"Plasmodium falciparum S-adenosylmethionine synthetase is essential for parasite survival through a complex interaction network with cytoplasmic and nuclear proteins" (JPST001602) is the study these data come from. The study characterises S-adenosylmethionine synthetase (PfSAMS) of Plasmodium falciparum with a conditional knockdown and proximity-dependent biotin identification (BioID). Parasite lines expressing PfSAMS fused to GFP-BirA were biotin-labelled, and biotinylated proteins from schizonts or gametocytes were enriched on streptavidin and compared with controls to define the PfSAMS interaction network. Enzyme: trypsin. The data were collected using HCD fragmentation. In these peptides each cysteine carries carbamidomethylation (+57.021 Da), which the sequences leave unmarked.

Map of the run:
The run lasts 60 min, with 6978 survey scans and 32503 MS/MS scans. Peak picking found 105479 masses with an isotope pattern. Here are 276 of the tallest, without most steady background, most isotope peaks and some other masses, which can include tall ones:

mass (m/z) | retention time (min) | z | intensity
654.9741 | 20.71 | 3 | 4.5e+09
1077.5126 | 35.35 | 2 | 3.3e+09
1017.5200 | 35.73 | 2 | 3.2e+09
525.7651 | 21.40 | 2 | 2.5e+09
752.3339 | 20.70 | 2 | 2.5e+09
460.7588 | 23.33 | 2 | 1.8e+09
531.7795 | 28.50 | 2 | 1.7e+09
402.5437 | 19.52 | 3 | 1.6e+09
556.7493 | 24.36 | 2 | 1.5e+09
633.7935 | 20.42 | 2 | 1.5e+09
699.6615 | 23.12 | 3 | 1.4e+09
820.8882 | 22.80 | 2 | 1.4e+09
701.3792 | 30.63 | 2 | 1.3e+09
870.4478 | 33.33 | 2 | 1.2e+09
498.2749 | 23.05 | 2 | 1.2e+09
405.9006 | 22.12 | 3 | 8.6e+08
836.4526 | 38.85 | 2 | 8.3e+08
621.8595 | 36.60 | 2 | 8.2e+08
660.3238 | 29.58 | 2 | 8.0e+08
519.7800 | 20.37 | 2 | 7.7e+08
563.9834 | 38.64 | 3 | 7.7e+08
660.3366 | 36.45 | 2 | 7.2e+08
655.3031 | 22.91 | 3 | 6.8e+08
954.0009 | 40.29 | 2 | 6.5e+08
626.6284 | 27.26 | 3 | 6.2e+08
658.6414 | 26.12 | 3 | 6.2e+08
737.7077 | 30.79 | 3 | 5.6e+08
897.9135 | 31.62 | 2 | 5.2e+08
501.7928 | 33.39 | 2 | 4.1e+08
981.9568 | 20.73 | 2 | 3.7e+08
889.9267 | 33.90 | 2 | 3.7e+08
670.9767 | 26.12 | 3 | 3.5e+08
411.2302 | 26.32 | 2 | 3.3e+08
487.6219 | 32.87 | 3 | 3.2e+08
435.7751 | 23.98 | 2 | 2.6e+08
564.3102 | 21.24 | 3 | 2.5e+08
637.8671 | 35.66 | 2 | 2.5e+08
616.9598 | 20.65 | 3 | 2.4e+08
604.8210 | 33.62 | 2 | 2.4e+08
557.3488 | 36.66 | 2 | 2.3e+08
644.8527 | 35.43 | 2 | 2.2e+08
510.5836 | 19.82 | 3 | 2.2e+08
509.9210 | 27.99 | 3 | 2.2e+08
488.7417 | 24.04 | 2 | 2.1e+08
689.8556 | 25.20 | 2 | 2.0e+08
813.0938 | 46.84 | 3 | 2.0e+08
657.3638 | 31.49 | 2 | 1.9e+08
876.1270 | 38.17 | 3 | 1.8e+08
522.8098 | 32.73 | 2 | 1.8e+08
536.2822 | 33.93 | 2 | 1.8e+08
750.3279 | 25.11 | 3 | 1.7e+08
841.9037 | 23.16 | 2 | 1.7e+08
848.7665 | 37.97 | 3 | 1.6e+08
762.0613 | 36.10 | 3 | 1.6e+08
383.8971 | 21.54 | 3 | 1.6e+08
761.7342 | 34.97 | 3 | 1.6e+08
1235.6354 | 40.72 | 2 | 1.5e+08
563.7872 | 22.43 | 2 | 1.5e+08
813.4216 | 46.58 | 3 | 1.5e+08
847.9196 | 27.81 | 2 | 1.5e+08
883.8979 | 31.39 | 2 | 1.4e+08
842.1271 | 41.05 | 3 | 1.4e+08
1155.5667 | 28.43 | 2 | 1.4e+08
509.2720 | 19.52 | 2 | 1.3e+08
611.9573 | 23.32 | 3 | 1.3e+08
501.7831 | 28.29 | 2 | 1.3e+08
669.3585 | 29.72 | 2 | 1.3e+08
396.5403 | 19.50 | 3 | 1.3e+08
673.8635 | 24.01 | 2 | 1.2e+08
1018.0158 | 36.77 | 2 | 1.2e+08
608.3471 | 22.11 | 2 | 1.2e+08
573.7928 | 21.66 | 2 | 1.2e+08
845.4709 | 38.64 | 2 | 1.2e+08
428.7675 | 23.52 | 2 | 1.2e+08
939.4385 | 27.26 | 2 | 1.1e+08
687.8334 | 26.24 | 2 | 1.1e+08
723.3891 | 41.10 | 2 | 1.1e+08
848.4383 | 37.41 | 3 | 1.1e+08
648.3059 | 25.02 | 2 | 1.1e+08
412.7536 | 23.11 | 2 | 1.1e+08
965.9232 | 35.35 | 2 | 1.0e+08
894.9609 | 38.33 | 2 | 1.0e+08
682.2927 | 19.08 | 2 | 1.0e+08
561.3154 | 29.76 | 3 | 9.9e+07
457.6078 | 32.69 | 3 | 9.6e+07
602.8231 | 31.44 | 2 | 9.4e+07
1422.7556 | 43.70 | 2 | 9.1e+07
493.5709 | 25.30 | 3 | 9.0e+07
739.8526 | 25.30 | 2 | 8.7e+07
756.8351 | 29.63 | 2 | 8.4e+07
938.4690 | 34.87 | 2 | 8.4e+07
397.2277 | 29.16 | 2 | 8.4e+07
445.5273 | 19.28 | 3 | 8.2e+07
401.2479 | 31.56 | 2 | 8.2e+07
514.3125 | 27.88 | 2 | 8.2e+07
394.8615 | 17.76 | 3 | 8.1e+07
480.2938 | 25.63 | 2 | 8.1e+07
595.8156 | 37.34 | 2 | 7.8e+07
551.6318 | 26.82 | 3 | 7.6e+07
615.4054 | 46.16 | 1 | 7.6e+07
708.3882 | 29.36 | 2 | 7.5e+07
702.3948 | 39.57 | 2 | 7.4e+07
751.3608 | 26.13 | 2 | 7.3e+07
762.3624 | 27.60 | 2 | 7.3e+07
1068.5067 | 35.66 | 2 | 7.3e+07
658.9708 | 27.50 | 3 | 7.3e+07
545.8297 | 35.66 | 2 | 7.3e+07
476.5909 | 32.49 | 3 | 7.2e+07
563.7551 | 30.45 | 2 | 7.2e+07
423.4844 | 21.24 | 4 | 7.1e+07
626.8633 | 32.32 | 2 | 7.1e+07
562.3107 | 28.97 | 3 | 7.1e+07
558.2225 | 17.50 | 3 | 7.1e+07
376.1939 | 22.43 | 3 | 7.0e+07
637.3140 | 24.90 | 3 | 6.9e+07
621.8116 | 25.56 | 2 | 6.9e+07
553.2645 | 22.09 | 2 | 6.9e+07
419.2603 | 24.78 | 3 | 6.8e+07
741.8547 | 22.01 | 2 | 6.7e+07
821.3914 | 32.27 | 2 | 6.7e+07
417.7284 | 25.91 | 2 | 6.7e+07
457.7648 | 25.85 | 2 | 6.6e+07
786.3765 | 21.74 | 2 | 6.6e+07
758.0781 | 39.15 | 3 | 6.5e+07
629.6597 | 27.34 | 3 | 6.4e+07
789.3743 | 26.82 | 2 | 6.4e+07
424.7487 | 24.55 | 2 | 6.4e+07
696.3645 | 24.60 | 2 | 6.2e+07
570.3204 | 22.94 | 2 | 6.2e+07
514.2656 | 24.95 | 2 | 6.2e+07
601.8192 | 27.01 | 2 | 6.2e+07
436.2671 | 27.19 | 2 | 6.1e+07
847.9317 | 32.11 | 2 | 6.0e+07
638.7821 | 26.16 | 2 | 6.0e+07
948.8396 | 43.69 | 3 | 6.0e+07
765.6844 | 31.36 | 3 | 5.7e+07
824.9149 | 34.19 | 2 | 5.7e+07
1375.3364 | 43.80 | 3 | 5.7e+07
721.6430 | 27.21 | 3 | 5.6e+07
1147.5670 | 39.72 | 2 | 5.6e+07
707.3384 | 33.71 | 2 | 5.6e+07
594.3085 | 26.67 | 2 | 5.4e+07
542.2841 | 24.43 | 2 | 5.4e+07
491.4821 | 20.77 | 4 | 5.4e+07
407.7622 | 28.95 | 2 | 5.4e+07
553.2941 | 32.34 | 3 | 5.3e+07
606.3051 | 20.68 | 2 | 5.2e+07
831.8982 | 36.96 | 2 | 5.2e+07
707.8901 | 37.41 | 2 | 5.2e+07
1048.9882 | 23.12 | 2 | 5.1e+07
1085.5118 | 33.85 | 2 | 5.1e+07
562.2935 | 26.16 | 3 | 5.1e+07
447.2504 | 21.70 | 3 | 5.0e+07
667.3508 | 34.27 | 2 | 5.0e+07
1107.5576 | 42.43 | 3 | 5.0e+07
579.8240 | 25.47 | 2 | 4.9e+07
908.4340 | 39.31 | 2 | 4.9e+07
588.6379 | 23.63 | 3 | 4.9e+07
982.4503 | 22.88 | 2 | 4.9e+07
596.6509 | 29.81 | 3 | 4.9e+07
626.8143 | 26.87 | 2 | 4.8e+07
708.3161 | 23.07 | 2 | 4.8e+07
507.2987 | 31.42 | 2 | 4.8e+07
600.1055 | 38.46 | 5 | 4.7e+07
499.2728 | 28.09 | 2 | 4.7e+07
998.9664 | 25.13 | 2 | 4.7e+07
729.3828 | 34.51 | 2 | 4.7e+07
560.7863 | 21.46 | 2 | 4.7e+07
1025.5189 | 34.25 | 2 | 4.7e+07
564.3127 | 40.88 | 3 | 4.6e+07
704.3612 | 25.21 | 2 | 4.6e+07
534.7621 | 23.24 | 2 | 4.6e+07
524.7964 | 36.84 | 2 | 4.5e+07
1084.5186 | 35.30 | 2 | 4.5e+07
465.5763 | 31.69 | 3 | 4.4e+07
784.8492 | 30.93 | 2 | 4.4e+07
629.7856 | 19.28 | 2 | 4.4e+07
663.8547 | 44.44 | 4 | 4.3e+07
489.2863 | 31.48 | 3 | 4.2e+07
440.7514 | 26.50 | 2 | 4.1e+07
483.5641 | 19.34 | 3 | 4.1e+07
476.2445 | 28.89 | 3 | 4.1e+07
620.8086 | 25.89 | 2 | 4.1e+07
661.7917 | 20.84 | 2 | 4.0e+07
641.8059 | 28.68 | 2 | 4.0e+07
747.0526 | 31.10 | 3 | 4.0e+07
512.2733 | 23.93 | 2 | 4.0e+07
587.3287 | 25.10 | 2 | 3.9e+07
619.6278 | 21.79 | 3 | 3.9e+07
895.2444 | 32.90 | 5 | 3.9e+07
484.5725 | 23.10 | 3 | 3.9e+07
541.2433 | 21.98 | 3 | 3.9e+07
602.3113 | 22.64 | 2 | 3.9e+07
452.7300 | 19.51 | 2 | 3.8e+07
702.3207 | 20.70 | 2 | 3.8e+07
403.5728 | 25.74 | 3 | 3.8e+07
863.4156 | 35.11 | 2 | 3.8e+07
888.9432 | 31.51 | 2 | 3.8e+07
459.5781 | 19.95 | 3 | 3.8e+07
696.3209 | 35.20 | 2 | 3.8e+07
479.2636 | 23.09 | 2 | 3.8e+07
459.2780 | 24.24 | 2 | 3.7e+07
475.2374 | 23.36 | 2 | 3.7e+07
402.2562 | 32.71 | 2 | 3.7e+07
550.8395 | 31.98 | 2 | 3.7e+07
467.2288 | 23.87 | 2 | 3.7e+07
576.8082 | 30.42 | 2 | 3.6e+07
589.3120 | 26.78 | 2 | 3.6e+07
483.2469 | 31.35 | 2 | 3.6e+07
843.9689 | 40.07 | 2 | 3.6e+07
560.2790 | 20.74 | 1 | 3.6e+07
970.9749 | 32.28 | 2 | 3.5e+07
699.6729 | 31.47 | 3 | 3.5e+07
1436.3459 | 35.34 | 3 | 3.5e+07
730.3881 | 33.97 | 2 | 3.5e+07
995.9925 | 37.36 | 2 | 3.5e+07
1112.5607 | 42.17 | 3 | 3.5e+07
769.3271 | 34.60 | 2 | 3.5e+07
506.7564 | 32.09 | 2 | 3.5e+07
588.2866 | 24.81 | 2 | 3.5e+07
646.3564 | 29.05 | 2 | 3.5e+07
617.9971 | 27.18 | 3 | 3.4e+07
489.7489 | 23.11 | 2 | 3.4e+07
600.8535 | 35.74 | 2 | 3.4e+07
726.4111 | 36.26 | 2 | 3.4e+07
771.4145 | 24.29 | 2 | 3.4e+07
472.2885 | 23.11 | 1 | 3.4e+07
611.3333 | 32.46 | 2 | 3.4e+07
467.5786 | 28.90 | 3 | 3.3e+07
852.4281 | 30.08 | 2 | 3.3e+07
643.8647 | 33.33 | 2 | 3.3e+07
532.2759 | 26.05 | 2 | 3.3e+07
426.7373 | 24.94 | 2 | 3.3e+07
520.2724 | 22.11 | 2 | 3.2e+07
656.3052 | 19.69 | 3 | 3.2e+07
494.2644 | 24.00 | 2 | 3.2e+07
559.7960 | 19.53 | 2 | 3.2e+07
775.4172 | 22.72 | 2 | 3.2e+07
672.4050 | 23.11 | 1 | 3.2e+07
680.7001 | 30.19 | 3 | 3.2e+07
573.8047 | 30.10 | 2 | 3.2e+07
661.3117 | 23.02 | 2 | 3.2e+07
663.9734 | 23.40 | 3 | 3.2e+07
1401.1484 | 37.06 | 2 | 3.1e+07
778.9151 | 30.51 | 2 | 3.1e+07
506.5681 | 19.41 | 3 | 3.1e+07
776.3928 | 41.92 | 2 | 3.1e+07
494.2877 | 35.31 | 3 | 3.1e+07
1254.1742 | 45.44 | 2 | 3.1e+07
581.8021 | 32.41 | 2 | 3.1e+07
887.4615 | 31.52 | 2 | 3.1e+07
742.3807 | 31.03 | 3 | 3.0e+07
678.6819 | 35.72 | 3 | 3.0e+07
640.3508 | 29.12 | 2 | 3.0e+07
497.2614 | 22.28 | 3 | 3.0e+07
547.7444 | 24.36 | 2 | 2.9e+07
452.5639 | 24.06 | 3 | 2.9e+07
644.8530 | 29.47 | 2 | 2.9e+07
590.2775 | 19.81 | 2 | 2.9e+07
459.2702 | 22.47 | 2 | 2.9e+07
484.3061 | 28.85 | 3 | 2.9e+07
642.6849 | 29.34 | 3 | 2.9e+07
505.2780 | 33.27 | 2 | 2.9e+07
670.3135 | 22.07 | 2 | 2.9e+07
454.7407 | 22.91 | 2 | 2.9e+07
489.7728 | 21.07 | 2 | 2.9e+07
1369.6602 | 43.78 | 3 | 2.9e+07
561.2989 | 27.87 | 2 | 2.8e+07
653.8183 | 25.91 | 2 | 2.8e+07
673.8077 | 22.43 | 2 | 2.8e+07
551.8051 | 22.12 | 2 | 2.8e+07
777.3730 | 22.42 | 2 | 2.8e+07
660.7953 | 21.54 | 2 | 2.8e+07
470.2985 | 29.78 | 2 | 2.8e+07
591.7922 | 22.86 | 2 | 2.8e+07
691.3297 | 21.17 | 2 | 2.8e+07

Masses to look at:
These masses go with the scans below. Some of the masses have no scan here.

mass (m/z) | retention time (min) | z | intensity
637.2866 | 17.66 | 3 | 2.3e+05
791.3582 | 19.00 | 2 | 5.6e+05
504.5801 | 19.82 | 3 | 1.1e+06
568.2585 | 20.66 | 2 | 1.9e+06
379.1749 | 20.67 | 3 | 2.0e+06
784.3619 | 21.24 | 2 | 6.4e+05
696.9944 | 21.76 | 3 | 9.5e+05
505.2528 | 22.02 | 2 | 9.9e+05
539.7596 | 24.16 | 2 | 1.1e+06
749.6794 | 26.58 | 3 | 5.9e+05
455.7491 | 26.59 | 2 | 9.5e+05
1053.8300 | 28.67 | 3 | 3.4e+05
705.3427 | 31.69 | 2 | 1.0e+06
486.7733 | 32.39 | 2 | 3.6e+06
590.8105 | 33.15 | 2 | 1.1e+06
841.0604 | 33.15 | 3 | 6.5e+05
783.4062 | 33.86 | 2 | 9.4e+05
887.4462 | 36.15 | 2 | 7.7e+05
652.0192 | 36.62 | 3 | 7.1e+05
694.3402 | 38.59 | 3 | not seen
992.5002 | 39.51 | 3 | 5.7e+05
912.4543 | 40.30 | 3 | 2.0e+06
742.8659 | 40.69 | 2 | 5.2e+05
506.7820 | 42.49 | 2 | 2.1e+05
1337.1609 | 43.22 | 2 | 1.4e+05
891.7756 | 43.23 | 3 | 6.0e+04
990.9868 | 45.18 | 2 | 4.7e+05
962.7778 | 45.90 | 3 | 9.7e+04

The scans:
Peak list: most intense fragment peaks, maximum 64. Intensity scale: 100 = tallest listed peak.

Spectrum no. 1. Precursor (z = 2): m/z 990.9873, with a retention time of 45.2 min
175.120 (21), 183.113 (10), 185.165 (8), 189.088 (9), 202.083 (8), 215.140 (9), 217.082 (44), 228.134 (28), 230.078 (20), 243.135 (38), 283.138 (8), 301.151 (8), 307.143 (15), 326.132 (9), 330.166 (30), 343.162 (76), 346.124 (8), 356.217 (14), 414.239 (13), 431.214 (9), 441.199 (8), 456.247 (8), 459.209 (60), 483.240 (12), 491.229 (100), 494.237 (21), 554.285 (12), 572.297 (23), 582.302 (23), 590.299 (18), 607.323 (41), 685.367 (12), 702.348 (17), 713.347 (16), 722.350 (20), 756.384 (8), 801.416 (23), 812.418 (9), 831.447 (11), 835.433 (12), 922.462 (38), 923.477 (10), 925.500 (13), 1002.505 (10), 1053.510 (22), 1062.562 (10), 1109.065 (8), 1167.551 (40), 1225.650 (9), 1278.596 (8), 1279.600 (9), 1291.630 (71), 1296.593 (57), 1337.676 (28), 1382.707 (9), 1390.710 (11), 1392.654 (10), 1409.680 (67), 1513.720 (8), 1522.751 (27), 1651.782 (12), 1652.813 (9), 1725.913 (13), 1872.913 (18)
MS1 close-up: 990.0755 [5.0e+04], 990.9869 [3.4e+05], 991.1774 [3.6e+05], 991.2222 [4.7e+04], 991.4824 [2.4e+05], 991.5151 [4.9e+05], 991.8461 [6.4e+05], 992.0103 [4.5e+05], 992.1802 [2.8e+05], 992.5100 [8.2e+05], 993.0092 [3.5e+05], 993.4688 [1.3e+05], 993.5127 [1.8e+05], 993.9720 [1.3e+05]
Matches:
1. SEIEILENMSLDLGFDR, probability 99%
Identified fragments:
mz,ion
175.120,y1
189.088,a2
215.140,int EI-CO
217.082,b2
243.135,int EI
330.166,b3
356.217,int IEI
431.214,a4
441.199,b4-H2O
459.209,b4
494.237,y4
554.285,b5-H2O
572.297,b5
590.299,y5-NH3
607.323,y5
722.350,y6
835.433,y7
922.462,y8
1053.510,y9
1167.551,y10
1278.596,y11-H2O
1279.600,y11-H2O M+1
1296.593,y11
1392.654,y12-NH3
1409.680,y12
1522.751,y13
1651.782,y14

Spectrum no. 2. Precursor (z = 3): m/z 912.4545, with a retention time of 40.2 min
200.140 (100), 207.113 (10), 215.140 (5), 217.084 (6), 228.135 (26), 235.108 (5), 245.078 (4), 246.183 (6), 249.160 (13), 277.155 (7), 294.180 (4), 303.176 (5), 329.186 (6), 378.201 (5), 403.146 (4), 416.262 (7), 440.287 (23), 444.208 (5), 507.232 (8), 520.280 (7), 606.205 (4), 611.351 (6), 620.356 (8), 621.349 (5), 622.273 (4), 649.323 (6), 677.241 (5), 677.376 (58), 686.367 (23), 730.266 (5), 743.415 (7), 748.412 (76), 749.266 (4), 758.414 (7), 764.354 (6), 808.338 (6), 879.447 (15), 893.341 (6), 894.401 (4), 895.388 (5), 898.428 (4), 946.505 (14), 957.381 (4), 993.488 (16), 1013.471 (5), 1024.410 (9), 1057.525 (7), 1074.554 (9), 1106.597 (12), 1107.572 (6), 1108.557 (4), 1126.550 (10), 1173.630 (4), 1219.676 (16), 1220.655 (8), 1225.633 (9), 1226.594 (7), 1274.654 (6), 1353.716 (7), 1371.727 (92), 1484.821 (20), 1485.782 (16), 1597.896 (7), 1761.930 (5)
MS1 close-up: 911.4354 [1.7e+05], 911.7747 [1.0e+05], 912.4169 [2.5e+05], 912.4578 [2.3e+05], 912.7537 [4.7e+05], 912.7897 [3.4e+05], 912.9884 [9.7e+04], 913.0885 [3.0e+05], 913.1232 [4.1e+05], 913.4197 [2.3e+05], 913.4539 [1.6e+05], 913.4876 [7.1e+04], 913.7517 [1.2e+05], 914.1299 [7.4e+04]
Matches:
1. NITDADDETYIIPTVQSTFHDIVK, probability 99%
Identified fragments:
mz,ion
200.140,a2
215.140,int IT
217.084,int TD
228.135,b2
245.078,int DE
246.183,y2
249.160,int YI-CO
277.155,int YI
329.186,b3
378.201,int TYI
403.146,int TDAD
444.208,b4
611.351,y5
686.367,y12^2
758.414,y6
946.505,y8
957.381,b9-H2O
1057.525,y9-NH3
1074.554,y9
1173.630,y10
1274.654,y11
1353.716,y12-H2O
1371.727,y12
1484.821,y13
1597.896,y14

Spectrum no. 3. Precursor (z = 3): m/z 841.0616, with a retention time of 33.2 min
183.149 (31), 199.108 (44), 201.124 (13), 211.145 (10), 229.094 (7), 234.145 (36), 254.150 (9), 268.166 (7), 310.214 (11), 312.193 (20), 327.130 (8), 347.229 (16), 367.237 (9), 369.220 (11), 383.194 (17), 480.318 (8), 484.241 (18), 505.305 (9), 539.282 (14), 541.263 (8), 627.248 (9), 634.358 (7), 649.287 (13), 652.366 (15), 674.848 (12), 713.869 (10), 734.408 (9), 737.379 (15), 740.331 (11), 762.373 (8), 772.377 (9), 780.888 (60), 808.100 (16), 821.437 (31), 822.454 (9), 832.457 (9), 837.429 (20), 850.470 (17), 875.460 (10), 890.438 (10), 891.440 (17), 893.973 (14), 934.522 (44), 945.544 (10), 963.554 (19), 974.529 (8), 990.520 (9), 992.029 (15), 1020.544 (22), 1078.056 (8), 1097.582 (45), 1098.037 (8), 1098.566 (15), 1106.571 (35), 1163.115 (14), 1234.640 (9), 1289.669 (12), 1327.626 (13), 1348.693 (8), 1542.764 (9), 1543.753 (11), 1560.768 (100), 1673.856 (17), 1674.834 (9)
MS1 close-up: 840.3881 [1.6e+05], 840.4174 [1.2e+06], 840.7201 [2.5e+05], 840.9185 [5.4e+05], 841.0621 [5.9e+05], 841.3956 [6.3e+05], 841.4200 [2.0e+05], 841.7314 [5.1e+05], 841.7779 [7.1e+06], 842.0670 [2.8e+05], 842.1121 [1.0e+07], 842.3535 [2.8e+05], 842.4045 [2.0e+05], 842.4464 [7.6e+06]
Matches:
1. SIEESFYNYNHYVLLGSENSR, probability 90%
Identified fragments:
mz,ion
201.124,b2
649.287,y6
762.373,y7
875.460,y8
974.529,y9

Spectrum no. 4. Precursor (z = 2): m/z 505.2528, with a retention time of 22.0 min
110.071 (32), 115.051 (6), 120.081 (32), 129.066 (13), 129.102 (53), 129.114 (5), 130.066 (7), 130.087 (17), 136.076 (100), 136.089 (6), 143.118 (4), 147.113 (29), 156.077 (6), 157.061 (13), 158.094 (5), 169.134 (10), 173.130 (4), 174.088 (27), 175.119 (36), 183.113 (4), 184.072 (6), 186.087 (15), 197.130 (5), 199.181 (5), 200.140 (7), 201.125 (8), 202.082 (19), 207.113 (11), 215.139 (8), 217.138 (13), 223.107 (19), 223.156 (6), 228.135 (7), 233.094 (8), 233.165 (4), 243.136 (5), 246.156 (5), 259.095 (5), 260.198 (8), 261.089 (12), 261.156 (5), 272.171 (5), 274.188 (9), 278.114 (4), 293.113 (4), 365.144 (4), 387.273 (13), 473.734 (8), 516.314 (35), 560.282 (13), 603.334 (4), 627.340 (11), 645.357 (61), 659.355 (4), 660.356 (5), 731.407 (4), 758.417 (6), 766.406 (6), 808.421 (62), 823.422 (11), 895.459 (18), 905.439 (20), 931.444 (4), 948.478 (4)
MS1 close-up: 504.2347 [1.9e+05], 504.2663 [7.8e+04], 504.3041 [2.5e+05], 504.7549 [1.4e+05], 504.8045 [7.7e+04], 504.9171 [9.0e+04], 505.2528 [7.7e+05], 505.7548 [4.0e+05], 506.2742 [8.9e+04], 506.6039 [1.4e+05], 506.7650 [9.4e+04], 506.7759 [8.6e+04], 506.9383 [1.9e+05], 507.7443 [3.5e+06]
Matches:
1. NSYEELVR, probability 99%
Identified fragments:
mz,ion
129.114,Imm-R
136.076,Imm-Y
158.094,y1-NH3
174.088,a2
175.119,y1
184.072,b2-H2O
202.082,b2
215.139,int EL-CO
243.136,int EL
259.095,int EE
274.188,y2
293.113,int YE
365.144,b3
387.273,y3
516.314,y4
627.340,y5-H2O
645.357,y5
808.421,y6
895.459,y7

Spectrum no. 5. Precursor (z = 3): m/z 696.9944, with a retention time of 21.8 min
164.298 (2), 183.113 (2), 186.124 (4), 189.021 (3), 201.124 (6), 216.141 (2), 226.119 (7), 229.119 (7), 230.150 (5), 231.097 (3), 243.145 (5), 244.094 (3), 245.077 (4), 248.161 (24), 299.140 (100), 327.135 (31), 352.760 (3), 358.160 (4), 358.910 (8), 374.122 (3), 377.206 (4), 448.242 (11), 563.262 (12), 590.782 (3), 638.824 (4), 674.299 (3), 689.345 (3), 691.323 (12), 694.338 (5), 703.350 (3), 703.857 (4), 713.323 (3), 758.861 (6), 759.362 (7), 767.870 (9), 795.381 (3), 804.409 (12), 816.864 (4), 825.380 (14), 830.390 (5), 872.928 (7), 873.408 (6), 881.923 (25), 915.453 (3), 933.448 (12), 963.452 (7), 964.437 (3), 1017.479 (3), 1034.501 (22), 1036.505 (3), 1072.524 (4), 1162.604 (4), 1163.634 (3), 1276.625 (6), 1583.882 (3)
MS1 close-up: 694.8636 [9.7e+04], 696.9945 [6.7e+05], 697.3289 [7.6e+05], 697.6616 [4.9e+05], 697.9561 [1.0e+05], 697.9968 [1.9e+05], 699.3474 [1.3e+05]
Matches:
1. YYLDEENKTEIQDAETK, probability 99%
Identified fragments:
mz,ion
201.124,int LD-CO
229.119,int LD
230.150,y2-H2O
231.097,int TE
243.145,int NK
244.094,int EN
245.077,int DE
248.161,y2
299.140,a2
327.135,b2
358.160,int LDE
374.122,int DEE
377.206,y3
448.242,y4
563.262,y5
638.824,y11^2
674.299,y6-NH3
691.323,y6
694.338,y12-H2O^2
703.350,y12^2
703.857,y12^2 M+1
758.861,y13-H2O^2
759.362,y13-NH3^2
767.870,y13^2
804.409,y7
816.864,y14-NH3^2
825.380,y14^2
872.928,y15-H2O^2
873.408,y15-NH3^2
881.923,y15^2
915.453,y8-H2O
933.448,y8
963.452,y16^2
1017.479,y9-NH3
1034.501,y9
1162.604,y10
1276.625,y11

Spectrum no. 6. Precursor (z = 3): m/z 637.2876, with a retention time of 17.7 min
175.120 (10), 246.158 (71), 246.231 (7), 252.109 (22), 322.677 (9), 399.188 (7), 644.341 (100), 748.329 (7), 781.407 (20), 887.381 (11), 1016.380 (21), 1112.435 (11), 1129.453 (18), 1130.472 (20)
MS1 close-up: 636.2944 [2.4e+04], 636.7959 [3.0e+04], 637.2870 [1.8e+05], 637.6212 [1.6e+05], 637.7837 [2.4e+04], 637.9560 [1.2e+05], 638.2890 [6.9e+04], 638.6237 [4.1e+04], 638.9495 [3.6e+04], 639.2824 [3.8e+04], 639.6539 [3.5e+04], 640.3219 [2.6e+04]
Matches:
1. HNYENNDELHPSVDAR, probability 90%
Identified fragments:
mz,ion
175.120,y1
246.158,y2
252.109,b2
322.677,y6^2
399.188,int PSVD
644.341,y6
748.329,y13^2
781.407,y7
1016.380,b8
1112.435,b9-NH3
1129.453,b9

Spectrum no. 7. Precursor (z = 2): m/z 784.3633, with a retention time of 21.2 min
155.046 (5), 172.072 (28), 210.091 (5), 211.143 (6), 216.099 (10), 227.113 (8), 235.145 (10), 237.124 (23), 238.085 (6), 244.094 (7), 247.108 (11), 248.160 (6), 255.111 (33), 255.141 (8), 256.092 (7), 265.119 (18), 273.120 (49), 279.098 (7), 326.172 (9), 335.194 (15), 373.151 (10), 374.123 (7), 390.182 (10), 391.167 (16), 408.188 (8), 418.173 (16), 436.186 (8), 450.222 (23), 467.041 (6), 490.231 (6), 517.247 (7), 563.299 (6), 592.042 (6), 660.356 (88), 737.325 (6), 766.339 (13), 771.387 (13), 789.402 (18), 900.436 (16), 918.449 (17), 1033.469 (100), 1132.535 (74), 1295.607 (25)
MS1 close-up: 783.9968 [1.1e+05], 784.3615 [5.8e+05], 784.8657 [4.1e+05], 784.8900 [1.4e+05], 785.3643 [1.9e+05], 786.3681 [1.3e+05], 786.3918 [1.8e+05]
Matches:
1. GNTYVDEEPIDSTK, probability 99%
Identified fragments:
mz,ion
155.046,b2-NH3
172.072,b2
211.143,int PI
216.099,int NT
237.124,int TY-CO
247.108,int TY-H2O
248.160,y2
255.111,b3-H2O
256.092,b3-NH3
265.119,int TY
273.120,b3
326.172,int PID
335.194,y3
374.123,int DEE
408.188,a4
418.173,b4-H2O
436.186,b4
450.222,y4
517.247,y9^2
563.299,y5
660.356,y6
771.387,y7-H2O
789.402,y7
900.436,y8-H2O
918.449,y8
1033.469,y9
1132.535,y10
1295.607,y11

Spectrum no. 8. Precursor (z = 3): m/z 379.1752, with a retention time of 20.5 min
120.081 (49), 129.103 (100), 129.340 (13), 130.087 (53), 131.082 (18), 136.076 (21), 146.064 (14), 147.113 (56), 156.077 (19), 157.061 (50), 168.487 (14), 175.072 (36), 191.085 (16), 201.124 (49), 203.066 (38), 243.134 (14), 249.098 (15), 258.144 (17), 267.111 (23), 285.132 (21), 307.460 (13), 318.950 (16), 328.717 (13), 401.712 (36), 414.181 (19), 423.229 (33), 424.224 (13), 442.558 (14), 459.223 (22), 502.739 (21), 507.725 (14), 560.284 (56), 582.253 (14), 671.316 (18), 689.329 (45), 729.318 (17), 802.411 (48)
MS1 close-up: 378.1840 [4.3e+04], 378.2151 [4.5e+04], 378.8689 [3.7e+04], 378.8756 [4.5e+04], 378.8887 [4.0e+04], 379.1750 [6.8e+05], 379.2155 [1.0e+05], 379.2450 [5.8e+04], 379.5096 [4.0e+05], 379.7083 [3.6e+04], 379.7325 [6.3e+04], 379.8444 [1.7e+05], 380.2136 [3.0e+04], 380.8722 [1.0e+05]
Matches:
1. MSDLEHFEK, probability 99%
Identified fragments:
mz,ion
120.081,Imm-F
129.103,y1-H2O
130.087,y1-NH3
147.113,y1
175.072,int SD-CO
191.085,a2
203.066,int SD
243.134,int LE
249.098,int EH-H2O
258.144,y2-H2O
267.111,int EH
401.712,y6^2
414.181,int EHF
423.229,y3
459.223,y7^2
502.739,y8^2
560.284,y4
671.316,y5-H2O
689.329,y5
802.411,y6

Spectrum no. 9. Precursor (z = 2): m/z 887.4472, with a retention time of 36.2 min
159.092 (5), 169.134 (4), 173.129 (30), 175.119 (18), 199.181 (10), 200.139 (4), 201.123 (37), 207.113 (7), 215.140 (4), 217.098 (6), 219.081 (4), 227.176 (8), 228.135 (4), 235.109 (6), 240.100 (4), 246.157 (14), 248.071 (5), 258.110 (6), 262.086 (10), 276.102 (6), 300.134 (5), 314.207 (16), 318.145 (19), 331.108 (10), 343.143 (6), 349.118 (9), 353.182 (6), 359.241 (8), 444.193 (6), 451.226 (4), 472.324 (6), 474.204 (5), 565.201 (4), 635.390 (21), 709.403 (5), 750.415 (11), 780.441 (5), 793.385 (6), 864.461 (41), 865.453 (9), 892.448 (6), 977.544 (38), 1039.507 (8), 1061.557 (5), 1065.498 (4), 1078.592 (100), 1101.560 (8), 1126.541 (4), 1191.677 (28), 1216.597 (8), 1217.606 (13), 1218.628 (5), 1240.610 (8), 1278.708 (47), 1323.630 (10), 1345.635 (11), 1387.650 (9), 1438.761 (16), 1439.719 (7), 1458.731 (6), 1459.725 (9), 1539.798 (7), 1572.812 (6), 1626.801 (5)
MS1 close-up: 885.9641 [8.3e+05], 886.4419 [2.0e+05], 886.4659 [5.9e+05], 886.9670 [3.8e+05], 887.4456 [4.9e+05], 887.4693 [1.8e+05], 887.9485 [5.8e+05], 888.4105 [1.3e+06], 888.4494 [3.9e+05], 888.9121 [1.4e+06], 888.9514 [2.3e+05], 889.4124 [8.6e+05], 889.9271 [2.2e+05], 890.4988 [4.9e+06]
Matches:
1. FSTCSITLNDYLIAR, probability 99%
Identified fragments:
mz,ion
173.129,int SI-CO
175.119,y1
199.181,int LI-CO
200.139,int LN-CO
201.123,int SI
207.113,a2
215.140,int IT
217.098,b2-H2O
227.176,int LI
228.135,int LN
235.109,b2
246.157,y2
248.071,int CS
262.086,int TC
318.145,b3-H2O
331.108,int STC-H2O
349.118,int STC
359.241,y3
472.324,y4
635.390,y5
750.415,y6
864.461,y7
977.544,y8
1061.557,y9-NH3
1078.592,y9
1191.677,y10
1278.708,y11
1539.798,y13

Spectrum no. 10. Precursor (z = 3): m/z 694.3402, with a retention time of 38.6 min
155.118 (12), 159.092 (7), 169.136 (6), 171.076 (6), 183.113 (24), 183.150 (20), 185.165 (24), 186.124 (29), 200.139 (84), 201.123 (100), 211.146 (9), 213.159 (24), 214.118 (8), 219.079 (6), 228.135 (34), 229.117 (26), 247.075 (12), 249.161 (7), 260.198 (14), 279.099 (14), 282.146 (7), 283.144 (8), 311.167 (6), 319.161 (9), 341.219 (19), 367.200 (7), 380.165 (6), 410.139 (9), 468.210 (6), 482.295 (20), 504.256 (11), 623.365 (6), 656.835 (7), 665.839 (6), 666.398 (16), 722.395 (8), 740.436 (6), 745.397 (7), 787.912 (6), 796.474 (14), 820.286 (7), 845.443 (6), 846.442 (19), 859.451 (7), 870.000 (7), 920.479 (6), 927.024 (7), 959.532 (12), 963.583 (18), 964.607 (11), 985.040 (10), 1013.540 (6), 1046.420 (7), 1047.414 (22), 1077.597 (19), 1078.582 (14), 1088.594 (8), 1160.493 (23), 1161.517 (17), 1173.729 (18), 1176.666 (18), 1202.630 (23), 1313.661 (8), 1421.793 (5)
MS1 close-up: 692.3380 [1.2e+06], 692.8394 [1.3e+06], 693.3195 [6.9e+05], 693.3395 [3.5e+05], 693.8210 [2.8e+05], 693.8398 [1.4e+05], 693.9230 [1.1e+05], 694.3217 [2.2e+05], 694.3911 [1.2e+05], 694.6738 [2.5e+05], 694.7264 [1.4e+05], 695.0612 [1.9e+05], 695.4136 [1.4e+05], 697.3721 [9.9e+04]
Matches:
1. DLYDMLQNELTIQHGYK, probability 99%
Identified fragments:
mz,ion
201.123,a2
229.117,b2
367.200,y3
410.139,int YDM
504.256,y4
656.835,y11-H2O^2
665.839,y11^2
722.395,y12^2
745.397,y6
787.912,y13^2
846.442,y7
959.532,y8
1088.594,y9
1202.630,y10
1313.661,y11-NH3

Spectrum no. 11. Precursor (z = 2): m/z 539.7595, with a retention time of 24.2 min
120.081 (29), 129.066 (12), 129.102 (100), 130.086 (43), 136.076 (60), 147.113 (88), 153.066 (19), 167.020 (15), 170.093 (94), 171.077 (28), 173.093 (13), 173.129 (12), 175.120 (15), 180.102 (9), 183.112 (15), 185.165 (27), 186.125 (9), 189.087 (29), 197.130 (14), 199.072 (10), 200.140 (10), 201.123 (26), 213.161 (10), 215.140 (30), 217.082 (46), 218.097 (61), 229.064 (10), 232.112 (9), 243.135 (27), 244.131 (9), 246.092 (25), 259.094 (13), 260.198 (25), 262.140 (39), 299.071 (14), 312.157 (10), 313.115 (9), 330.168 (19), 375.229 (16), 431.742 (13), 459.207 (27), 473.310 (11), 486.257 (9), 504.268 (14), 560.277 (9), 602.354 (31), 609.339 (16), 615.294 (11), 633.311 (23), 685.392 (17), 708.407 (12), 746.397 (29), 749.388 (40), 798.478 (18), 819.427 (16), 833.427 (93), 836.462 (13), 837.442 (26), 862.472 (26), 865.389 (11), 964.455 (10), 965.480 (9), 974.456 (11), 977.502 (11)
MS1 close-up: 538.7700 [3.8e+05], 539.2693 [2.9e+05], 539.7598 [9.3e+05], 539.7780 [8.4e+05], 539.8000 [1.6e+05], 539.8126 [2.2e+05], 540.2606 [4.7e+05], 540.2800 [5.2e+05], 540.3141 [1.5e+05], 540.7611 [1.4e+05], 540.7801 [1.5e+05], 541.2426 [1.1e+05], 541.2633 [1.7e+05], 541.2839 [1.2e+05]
Matches:
1. NMSLEEIDK, probability 99%
Identified fragments:
mz,ion
129.102,y1-H2O
130.086,y1-NH3
147.113,y1
218.097,a2
229.064,b2-NH3
244.131,y2-H2O
246.092,b2
262.140,y2
312.157,int SLE-H2O
330.168,int SLE
375.229,y3
459.207,int SLEE
486.257,y4-H2O
504.268,y4
615.294,y5-H2O
633.311,y5
746.397,y6
833.427,y7

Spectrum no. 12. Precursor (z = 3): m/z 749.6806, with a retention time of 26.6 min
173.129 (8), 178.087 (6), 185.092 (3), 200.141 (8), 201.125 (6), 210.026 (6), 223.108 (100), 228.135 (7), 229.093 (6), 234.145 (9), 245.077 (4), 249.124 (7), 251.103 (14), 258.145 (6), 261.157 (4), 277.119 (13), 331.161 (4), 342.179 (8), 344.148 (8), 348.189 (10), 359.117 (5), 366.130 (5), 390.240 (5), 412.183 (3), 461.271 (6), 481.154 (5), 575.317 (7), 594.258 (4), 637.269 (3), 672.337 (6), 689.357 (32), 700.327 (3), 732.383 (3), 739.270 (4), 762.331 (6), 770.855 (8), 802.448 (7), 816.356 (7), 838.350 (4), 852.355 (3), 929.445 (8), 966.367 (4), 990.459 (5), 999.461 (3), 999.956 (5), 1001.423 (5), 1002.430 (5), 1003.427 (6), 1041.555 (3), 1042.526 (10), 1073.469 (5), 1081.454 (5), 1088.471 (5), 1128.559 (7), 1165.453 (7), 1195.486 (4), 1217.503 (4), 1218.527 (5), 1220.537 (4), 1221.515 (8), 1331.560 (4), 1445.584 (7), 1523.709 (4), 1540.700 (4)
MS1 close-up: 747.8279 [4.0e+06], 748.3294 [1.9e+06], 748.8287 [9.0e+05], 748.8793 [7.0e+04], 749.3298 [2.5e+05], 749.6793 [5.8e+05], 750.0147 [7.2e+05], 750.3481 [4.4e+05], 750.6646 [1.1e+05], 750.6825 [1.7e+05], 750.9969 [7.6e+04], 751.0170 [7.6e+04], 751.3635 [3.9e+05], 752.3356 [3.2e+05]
Matches:
1. SYDDIIHEDENNINNLNSK, probability 99%
Identified fragments:
mz,ion
200.141,int NI-CO
223.108,a2
228.135,int NI
229.093,int NN
234.145,y2
245.077,int ED
251.103,b2
331.161,y3-NH3
342.179,int NNI
344.148,int DDI
348.189,y3
359.117,int DEN
366.130,b3
461.271,y4
481.154,b4
575.317,y5
672.337,y6-NH3
689.357,y6
762.331,y13-NH3^2
770.855,y13^2
802.448,y7
990.459,y17-NH3^2
1217.503,b10
1331.560,b11
1445.584,b12
1540.700,y13

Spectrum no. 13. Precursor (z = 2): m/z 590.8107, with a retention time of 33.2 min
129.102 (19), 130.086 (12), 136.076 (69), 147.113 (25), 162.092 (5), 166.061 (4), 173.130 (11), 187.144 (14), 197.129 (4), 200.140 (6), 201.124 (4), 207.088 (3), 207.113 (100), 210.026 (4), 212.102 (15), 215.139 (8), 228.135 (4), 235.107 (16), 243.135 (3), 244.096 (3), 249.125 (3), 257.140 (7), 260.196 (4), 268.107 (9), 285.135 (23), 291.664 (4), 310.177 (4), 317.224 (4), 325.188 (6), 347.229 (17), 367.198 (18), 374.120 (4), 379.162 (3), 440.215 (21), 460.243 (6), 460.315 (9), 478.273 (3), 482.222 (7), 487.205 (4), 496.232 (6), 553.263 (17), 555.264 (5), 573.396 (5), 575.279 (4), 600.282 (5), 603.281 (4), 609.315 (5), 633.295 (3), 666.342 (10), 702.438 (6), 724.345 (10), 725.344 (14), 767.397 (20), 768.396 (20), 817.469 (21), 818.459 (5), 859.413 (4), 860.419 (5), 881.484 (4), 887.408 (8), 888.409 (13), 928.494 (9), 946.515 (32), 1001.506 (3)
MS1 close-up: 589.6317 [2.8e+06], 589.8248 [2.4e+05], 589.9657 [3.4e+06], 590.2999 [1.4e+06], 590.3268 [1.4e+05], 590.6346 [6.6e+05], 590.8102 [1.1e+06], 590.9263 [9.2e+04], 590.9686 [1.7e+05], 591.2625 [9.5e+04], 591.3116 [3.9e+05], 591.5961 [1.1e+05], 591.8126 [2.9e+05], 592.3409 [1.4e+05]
Matches:
1. SFEDEIISLK, probability 99%
Identified fragments:
mz,ion
129.102,y1-H2O
130.086,y1-NH3
147.113,y1
207.113,a2
235.107,b2
260.196,y2
347.229,y3
374.120,int EDE
460.315,y4
487.205,int EDEI
573.396,y5
702.438,y6
817.469,y7
928.494,y8-H2O
946.515,y8
Probable co-eluting peptide: FHPNIDYLTLADGYK, 3+, precursor 589.63. Ions: b2 285.135, y2 310.177, y3 367.198, y4 482.222, b4 496.232, y5 553.263, b5 609.315, y6 666.342, b6 724.345, y7 767.397, b7 887.408

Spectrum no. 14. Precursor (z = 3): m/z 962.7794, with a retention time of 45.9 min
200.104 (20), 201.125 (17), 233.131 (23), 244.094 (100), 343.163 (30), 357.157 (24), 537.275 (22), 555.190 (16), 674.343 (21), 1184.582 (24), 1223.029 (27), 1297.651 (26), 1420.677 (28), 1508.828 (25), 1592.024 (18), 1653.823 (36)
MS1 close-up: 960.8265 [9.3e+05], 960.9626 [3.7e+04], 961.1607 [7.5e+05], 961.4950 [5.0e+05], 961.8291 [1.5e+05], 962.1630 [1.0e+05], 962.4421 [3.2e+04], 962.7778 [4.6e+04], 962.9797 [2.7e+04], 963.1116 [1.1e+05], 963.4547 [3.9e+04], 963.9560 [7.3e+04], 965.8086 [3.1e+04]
Matches:
1. DQVVGWFCSGSELSELSCAVHGWFK via the M+1 peak, probability 60%
Identified fragments:
mz,ion
201.125,int LS
244.094,b2
343.163,b3
537.275,y4
674.343,y5
1420.677,y12

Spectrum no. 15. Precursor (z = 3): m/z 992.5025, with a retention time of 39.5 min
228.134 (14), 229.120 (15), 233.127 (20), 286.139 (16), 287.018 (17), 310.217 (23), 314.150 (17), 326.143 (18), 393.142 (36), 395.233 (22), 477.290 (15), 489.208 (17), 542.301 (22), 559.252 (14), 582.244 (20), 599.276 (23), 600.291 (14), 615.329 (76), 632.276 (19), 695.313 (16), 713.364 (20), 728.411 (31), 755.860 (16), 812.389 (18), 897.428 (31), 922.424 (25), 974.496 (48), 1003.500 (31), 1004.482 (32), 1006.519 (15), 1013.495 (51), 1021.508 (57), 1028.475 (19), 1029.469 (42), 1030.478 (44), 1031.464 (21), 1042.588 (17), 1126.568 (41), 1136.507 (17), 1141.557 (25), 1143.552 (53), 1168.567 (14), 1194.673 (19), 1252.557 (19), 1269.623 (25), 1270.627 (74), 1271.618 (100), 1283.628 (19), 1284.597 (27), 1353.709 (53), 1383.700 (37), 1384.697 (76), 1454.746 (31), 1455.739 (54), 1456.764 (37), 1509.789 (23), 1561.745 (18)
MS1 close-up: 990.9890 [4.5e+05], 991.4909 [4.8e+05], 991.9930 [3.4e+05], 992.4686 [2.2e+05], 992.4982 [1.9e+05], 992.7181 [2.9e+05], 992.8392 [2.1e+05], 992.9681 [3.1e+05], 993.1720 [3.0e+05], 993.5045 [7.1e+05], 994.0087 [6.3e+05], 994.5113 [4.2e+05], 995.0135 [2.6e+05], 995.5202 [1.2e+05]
Matches:
1. INDNNIHTVPYNNINLINEDIFFTK, probability 90%
Identified fragments:
mz,ion
228.134,b2
395.233,y3
489.208,int PYNN
542.301,y4
922.424,b8
1003.500,b9-H2O
1004.482,b9-NH3
1013.495,y8
1021.508,b9
1126.568,y9
1353.709,y11

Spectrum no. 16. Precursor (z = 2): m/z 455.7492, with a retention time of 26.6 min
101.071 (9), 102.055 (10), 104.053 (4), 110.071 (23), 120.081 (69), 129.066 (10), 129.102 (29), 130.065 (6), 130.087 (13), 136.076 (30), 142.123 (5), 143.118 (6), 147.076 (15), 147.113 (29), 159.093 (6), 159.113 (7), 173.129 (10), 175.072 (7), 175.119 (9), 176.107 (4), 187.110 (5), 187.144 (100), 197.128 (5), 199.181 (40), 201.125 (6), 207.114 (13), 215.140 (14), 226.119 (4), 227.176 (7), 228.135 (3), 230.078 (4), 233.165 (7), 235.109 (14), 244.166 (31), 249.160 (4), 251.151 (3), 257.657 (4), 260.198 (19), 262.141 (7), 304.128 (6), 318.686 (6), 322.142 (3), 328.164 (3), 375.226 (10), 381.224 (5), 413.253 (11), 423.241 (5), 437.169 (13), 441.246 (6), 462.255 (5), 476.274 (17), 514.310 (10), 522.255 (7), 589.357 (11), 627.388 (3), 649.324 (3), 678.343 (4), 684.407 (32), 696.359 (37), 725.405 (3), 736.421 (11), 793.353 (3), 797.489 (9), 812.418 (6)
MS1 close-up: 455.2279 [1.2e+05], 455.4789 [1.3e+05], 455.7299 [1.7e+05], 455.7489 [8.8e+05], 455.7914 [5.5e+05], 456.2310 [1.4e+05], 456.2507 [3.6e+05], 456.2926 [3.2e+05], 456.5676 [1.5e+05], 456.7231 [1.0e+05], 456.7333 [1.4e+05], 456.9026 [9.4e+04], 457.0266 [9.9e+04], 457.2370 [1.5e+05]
Matches:
1. TISFSDIK, probability 99%
Identified fragments:
mz,ion
120.081,Imm-F
129.102,y1-H2O
130.087,y1-NH3
147.113,y1
187.144,a2
197.128,b2-H2O
215.140,b2
260.198,y2
304.128,int SFS-H2O
322.142,int SFS
375.226,y3
437.169,int SFSD
462.255,y4
678.343,y6-H2O
696.359,y6

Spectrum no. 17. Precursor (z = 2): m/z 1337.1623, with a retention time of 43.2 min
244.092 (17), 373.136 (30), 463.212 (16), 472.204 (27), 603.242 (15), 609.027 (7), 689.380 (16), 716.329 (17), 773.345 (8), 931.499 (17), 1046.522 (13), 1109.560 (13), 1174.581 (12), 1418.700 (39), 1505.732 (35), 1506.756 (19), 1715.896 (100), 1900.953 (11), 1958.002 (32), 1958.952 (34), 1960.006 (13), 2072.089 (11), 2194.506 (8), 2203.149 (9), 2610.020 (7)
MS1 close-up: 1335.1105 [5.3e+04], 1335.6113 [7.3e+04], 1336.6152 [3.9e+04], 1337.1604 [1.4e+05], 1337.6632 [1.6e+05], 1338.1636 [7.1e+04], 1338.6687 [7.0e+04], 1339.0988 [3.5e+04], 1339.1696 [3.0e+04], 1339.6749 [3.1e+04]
Matches:
1. NEEVMLGGQPISPFGADLEILCQR, probability 99%
Identified fragments:
mz,ion
244.092,b2
373.136,b3
463.212,y3
472.204,b4
603.242,b5
689.380,y5
716.329,b6
773.345,b7
931.499,y7
1046.522,y8
1174.581,y10
1418.700,y12
1505.732,y13
1715.896,y15
1900.953,y17
1958.002,y18

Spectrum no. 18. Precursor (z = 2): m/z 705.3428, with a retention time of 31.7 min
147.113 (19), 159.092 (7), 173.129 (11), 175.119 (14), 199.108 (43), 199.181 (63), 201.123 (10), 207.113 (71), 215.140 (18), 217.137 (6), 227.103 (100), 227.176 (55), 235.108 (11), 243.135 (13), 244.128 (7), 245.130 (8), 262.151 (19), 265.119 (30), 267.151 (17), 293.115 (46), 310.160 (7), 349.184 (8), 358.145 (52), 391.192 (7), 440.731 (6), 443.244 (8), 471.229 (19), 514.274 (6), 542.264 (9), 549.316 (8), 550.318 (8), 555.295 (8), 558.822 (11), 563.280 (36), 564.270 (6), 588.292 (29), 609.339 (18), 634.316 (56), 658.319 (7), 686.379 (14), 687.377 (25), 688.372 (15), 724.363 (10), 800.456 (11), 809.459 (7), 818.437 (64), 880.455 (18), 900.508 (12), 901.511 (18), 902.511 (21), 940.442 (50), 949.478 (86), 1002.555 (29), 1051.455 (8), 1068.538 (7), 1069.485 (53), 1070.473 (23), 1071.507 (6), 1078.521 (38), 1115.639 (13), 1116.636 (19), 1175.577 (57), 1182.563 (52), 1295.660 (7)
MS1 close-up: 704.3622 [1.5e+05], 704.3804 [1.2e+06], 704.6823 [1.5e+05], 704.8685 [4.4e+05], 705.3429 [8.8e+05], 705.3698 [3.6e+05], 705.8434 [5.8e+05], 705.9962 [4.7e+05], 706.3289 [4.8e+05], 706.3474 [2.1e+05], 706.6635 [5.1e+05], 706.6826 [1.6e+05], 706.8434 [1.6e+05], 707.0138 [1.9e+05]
Matches:
1. SFPEMLAATAESR, probability 99%
Identified fragments:
mz,ion
175.119,y1
207.113,a2
235.108,b2
244.128,int AAT
262.151,y2
358.145,int PEM
391.192,y3
471.229,int PEML
542.264,int PEMLA
563.280,y5
588.292,y11^2
634.316,y6
818.437,y8
949.478,y9
1078.521,y10
1175.577,y11

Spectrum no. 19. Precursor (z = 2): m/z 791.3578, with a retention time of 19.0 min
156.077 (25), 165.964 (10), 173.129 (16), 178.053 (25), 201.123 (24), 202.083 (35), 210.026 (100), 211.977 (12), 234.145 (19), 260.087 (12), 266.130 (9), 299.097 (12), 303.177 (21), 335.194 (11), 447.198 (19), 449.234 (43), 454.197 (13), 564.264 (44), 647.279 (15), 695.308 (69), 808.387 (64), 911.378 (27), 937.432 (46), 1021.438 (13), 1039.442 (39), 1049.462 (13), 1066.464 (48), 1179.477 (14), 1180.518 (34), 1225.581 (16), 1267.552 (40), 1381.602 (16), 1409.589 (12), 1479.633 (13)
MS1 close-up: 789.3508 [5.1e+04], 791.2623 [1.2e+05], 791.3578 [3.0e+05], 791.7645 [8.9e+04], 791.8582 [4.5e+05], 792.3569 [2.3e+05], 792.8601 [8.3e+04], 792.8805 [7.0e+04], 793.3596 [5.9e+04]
Matches:
1. LSNSNEELMDNTSK, probability 99%
Identified fragments:
mz,ion
173.129,a2
201.123,b2
202.083,int SN
234.145,y2
335.194,y3
449.234,y4
564.264,y5
695.308,y6
808.387,y7
937.432,y8
1049.462,y9-NH3
1066.464,y9
1180.518,y10
1267.552,y11
1381.602,y12

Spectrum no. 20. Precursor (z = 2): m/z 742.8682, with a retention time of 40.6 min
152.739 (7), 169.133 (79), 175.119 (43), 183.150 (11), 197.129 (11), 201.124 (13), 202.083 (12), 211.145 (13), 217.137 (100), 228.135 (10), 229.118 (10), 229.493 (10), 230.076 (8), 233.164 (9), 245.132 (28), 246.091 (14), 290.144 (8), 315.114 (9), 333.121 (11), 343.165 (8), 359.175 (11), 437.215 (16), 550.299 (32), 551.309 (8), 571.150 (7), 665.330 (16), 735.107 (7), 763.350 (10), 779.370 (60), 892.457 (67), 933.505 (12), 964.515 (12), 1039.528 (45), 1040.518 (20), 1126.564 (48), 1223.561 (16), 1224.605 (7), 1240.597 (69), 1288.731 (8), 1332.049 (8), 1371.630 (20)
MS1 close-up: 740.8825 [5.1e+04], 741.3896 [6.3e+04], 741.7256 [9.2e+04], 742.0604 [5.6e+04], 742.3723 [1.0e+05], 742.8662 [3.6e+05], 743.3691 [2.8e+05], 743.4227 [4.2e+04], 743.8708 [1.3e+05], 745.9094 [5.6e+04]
Matches:
1. IMNSFINDIFDR, probability 99%
Identified fragments:
mz,ion
175.119,y1
201.124,int DI-CO
202.083,int NS
217.137,a2
228.135,int IN
229.118,int DI
230.076,int ND
245.132,b2
246.091,int MN
290.144,y2
315.114,int MNS-H2O
333.121,int MNS
359.175,b3
437.215,y3
550.299,y4
665.330,y5
779.370,y6
892.457,y7
1039.528,y8
1126.564,y9
1223.561,y10-NH3
1240.597,y10
1371.630,y11

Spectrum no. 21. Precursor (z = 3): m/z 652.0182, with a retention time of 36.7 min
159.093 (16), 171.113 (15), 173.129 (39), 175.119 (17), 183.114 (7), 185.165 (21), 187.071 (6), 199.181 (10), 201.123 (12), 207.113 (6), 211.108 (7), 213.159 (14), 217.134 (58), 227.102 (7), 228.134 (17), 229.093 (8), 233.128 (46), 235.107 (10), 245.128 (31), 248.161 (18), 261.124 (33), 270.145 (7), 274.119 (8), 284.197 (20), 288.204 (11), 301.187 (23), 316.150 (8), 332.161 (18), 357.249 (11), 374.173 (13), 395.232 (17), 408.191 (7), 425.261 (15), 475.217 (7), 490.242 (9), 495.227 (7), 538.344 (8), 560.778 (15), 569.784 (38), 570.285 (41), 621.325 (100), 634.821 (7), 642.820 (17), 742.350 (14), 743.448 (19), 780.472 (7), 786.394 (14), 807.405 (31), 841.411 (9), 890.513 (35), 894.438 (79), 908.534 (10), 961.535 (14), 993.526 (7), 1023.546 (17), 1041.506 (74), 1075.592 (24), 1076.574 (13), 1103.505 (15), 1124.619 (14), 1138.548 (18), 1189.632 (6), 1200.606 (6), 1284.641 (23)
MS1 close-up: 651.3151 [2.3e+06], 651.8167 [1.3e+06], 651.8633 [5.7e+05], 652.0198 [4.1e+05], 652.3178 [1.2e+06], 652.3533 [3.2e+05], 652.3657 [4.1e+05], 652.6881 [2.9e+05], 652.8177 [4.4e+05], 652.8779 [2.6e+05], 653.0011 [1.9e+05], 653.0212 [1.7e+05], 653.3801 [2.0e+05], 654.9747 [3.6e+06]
Matches:
1. GLLVSSICTDQELLHLR, probability 99%
Identified fragments:
mz,ion
171.113,b2
175.119,y1
284.197,b3
288.204,y2
425.261,y3
538.344,y4
642.820,y10^2
780.472,y6
786.394,y13^2
890.513,y7-H2O
908.534,y7
1023.546,y8
1124.619,y9
1284.641,y10
Probable co-eluting peptide: YPFSWPEFTK, 2+, precursor 651.32. Ions: y2 248.161, b2 261.124, y3 395.232, b3 408.191, b4 495.227, y5 621.325, y6 807.405, y7 894.438, y8 1041.506, y9 1138.548

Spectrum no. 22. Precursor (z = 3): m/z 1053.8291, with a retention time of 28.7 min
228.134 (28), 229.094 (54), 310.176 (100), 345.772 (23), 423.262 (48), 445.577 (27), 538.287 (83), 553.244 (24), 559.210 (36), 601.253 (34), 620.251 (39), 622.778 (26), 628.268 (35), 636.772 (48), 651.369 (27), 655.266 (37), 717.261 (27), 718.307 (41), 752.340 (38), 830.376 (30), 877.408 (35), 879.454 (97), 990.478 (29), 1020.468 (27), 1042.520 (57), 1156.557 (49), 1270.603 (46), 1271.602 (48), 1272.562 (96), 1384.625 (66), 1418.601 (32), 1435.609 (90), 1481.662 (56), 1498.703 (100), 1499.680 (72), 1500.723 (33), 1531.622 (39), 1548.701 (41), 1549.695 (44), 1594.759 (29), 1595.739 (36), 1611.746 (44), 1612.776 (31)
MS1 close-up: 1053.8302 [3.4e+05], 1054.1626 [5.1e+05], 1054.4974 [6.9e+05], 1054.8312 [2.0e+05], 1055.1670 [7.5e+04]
Matches:
1. TNDNNINNKDEYIINNNNYNNIDLYK, probability 99%
Identified fragments:
mz,ion
228.134,int NI
229.094,int NN
310.176,y2
423.262,y3
538.287,y4
559.210,b5
628.268,b11-NH3^2
636.772,b11^2
651.369,y5
655.266,b6-NH3
718.307,b12^2
879.454,y7
1042.520,y8
1156.557,y9
1270.603,y10
1271.602,y10 M+1
1418.601,b12-NH3
1435.609,b12
1481.662,y12-NH3
1498.703,y12
1548.701,b13
1549.695,b13 M+1
1594.759,y13-NH3

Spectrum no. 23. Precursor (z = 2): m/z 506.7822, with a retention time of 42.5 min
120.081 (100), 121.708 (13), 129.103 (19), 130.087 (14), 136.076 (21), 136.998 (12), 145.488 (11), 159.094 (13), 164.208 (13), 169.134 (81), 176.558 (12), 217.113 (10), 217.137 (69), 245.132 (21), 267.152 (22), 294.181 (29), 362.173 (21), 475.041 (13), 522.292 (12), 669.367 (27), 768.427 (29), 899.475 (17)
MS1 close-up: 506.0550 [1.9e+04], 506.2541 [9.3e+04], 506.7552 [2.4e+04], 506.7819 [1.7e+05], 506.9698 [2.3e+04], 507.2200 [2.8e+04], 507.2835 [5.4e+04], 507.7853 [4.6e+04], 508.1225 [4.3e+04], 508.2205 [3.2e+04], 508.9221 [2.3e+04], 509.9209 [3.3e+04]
Matches:
1. LMVFDIFK, probability 99%
Identified fragments:
mz,ion
120.081,Imm-F
129.103,y1-H2O
130.087,y1-NH3
217.137,a2
245.132,b2
294.181,y2
362.173,int VFD
522.292,y4
669.367,y5
768.427,y6
899.475,y7

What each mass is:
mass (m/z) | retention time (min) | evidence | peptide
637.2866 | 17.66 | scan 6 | HNYENNDELHPSVDAR
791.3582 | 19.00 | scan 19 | LSNSNEELMDNTSK
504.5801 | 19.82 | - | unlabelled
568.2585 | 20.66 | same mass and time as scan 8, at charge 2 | MSDLEHFEK
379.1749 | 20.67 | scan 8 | MSDLEHFEK
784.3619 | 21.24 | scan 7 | GNTYVDEEPIDSTK
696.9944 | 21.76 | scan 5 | YYLDEENKTEIQDAETK
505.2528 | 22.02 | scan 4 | NSYEELVR
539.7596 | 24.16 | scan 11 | NMSLEEIDK
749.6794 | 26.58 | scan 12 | SYDDIIHEDENNINNLNSK
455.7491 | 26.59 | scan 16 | TISFSDIK
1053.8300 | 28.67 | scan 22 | TNDNNINNKDEYIINNNNYNNIDLYK
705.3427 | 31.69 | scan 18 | SFPEMLAATAESR
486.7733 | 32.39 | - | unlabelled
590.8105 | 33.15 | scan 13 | SFEDEIISLK
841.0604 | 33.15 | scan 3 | SIEESFYNYNHYVLLGSENSR
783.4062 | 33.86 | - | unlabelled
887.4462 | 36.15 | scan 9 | FSTCSITLNDYLIAR
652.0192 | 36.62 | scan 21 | GLLVSSICTDQELLHLR
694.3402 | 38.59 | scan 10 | DLYDMLQNELTIQHGYK
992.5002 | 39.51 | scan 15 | INDNNIHTVPYNNINLINEDIFFTK
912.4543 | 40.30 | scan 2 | NITDADDETYIIPTVQSTFHDIVK
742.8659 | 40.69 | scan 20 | IMNSFINDIFDR
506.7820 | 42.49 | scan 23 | LMVFDIFK
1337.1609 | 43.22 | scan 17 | NEEVMLGGQPISPFGADLEILCQR
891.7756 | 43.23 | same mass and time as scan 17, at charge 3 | NEEVMLGGQPISPFGADLEILCQR
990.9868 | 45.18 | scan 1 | SEIEILENMSLDLGFDR
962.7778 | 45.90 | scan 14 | DQVVGWFCSGSELSELSCAVHGWFK via the M+1 peak (uncertain)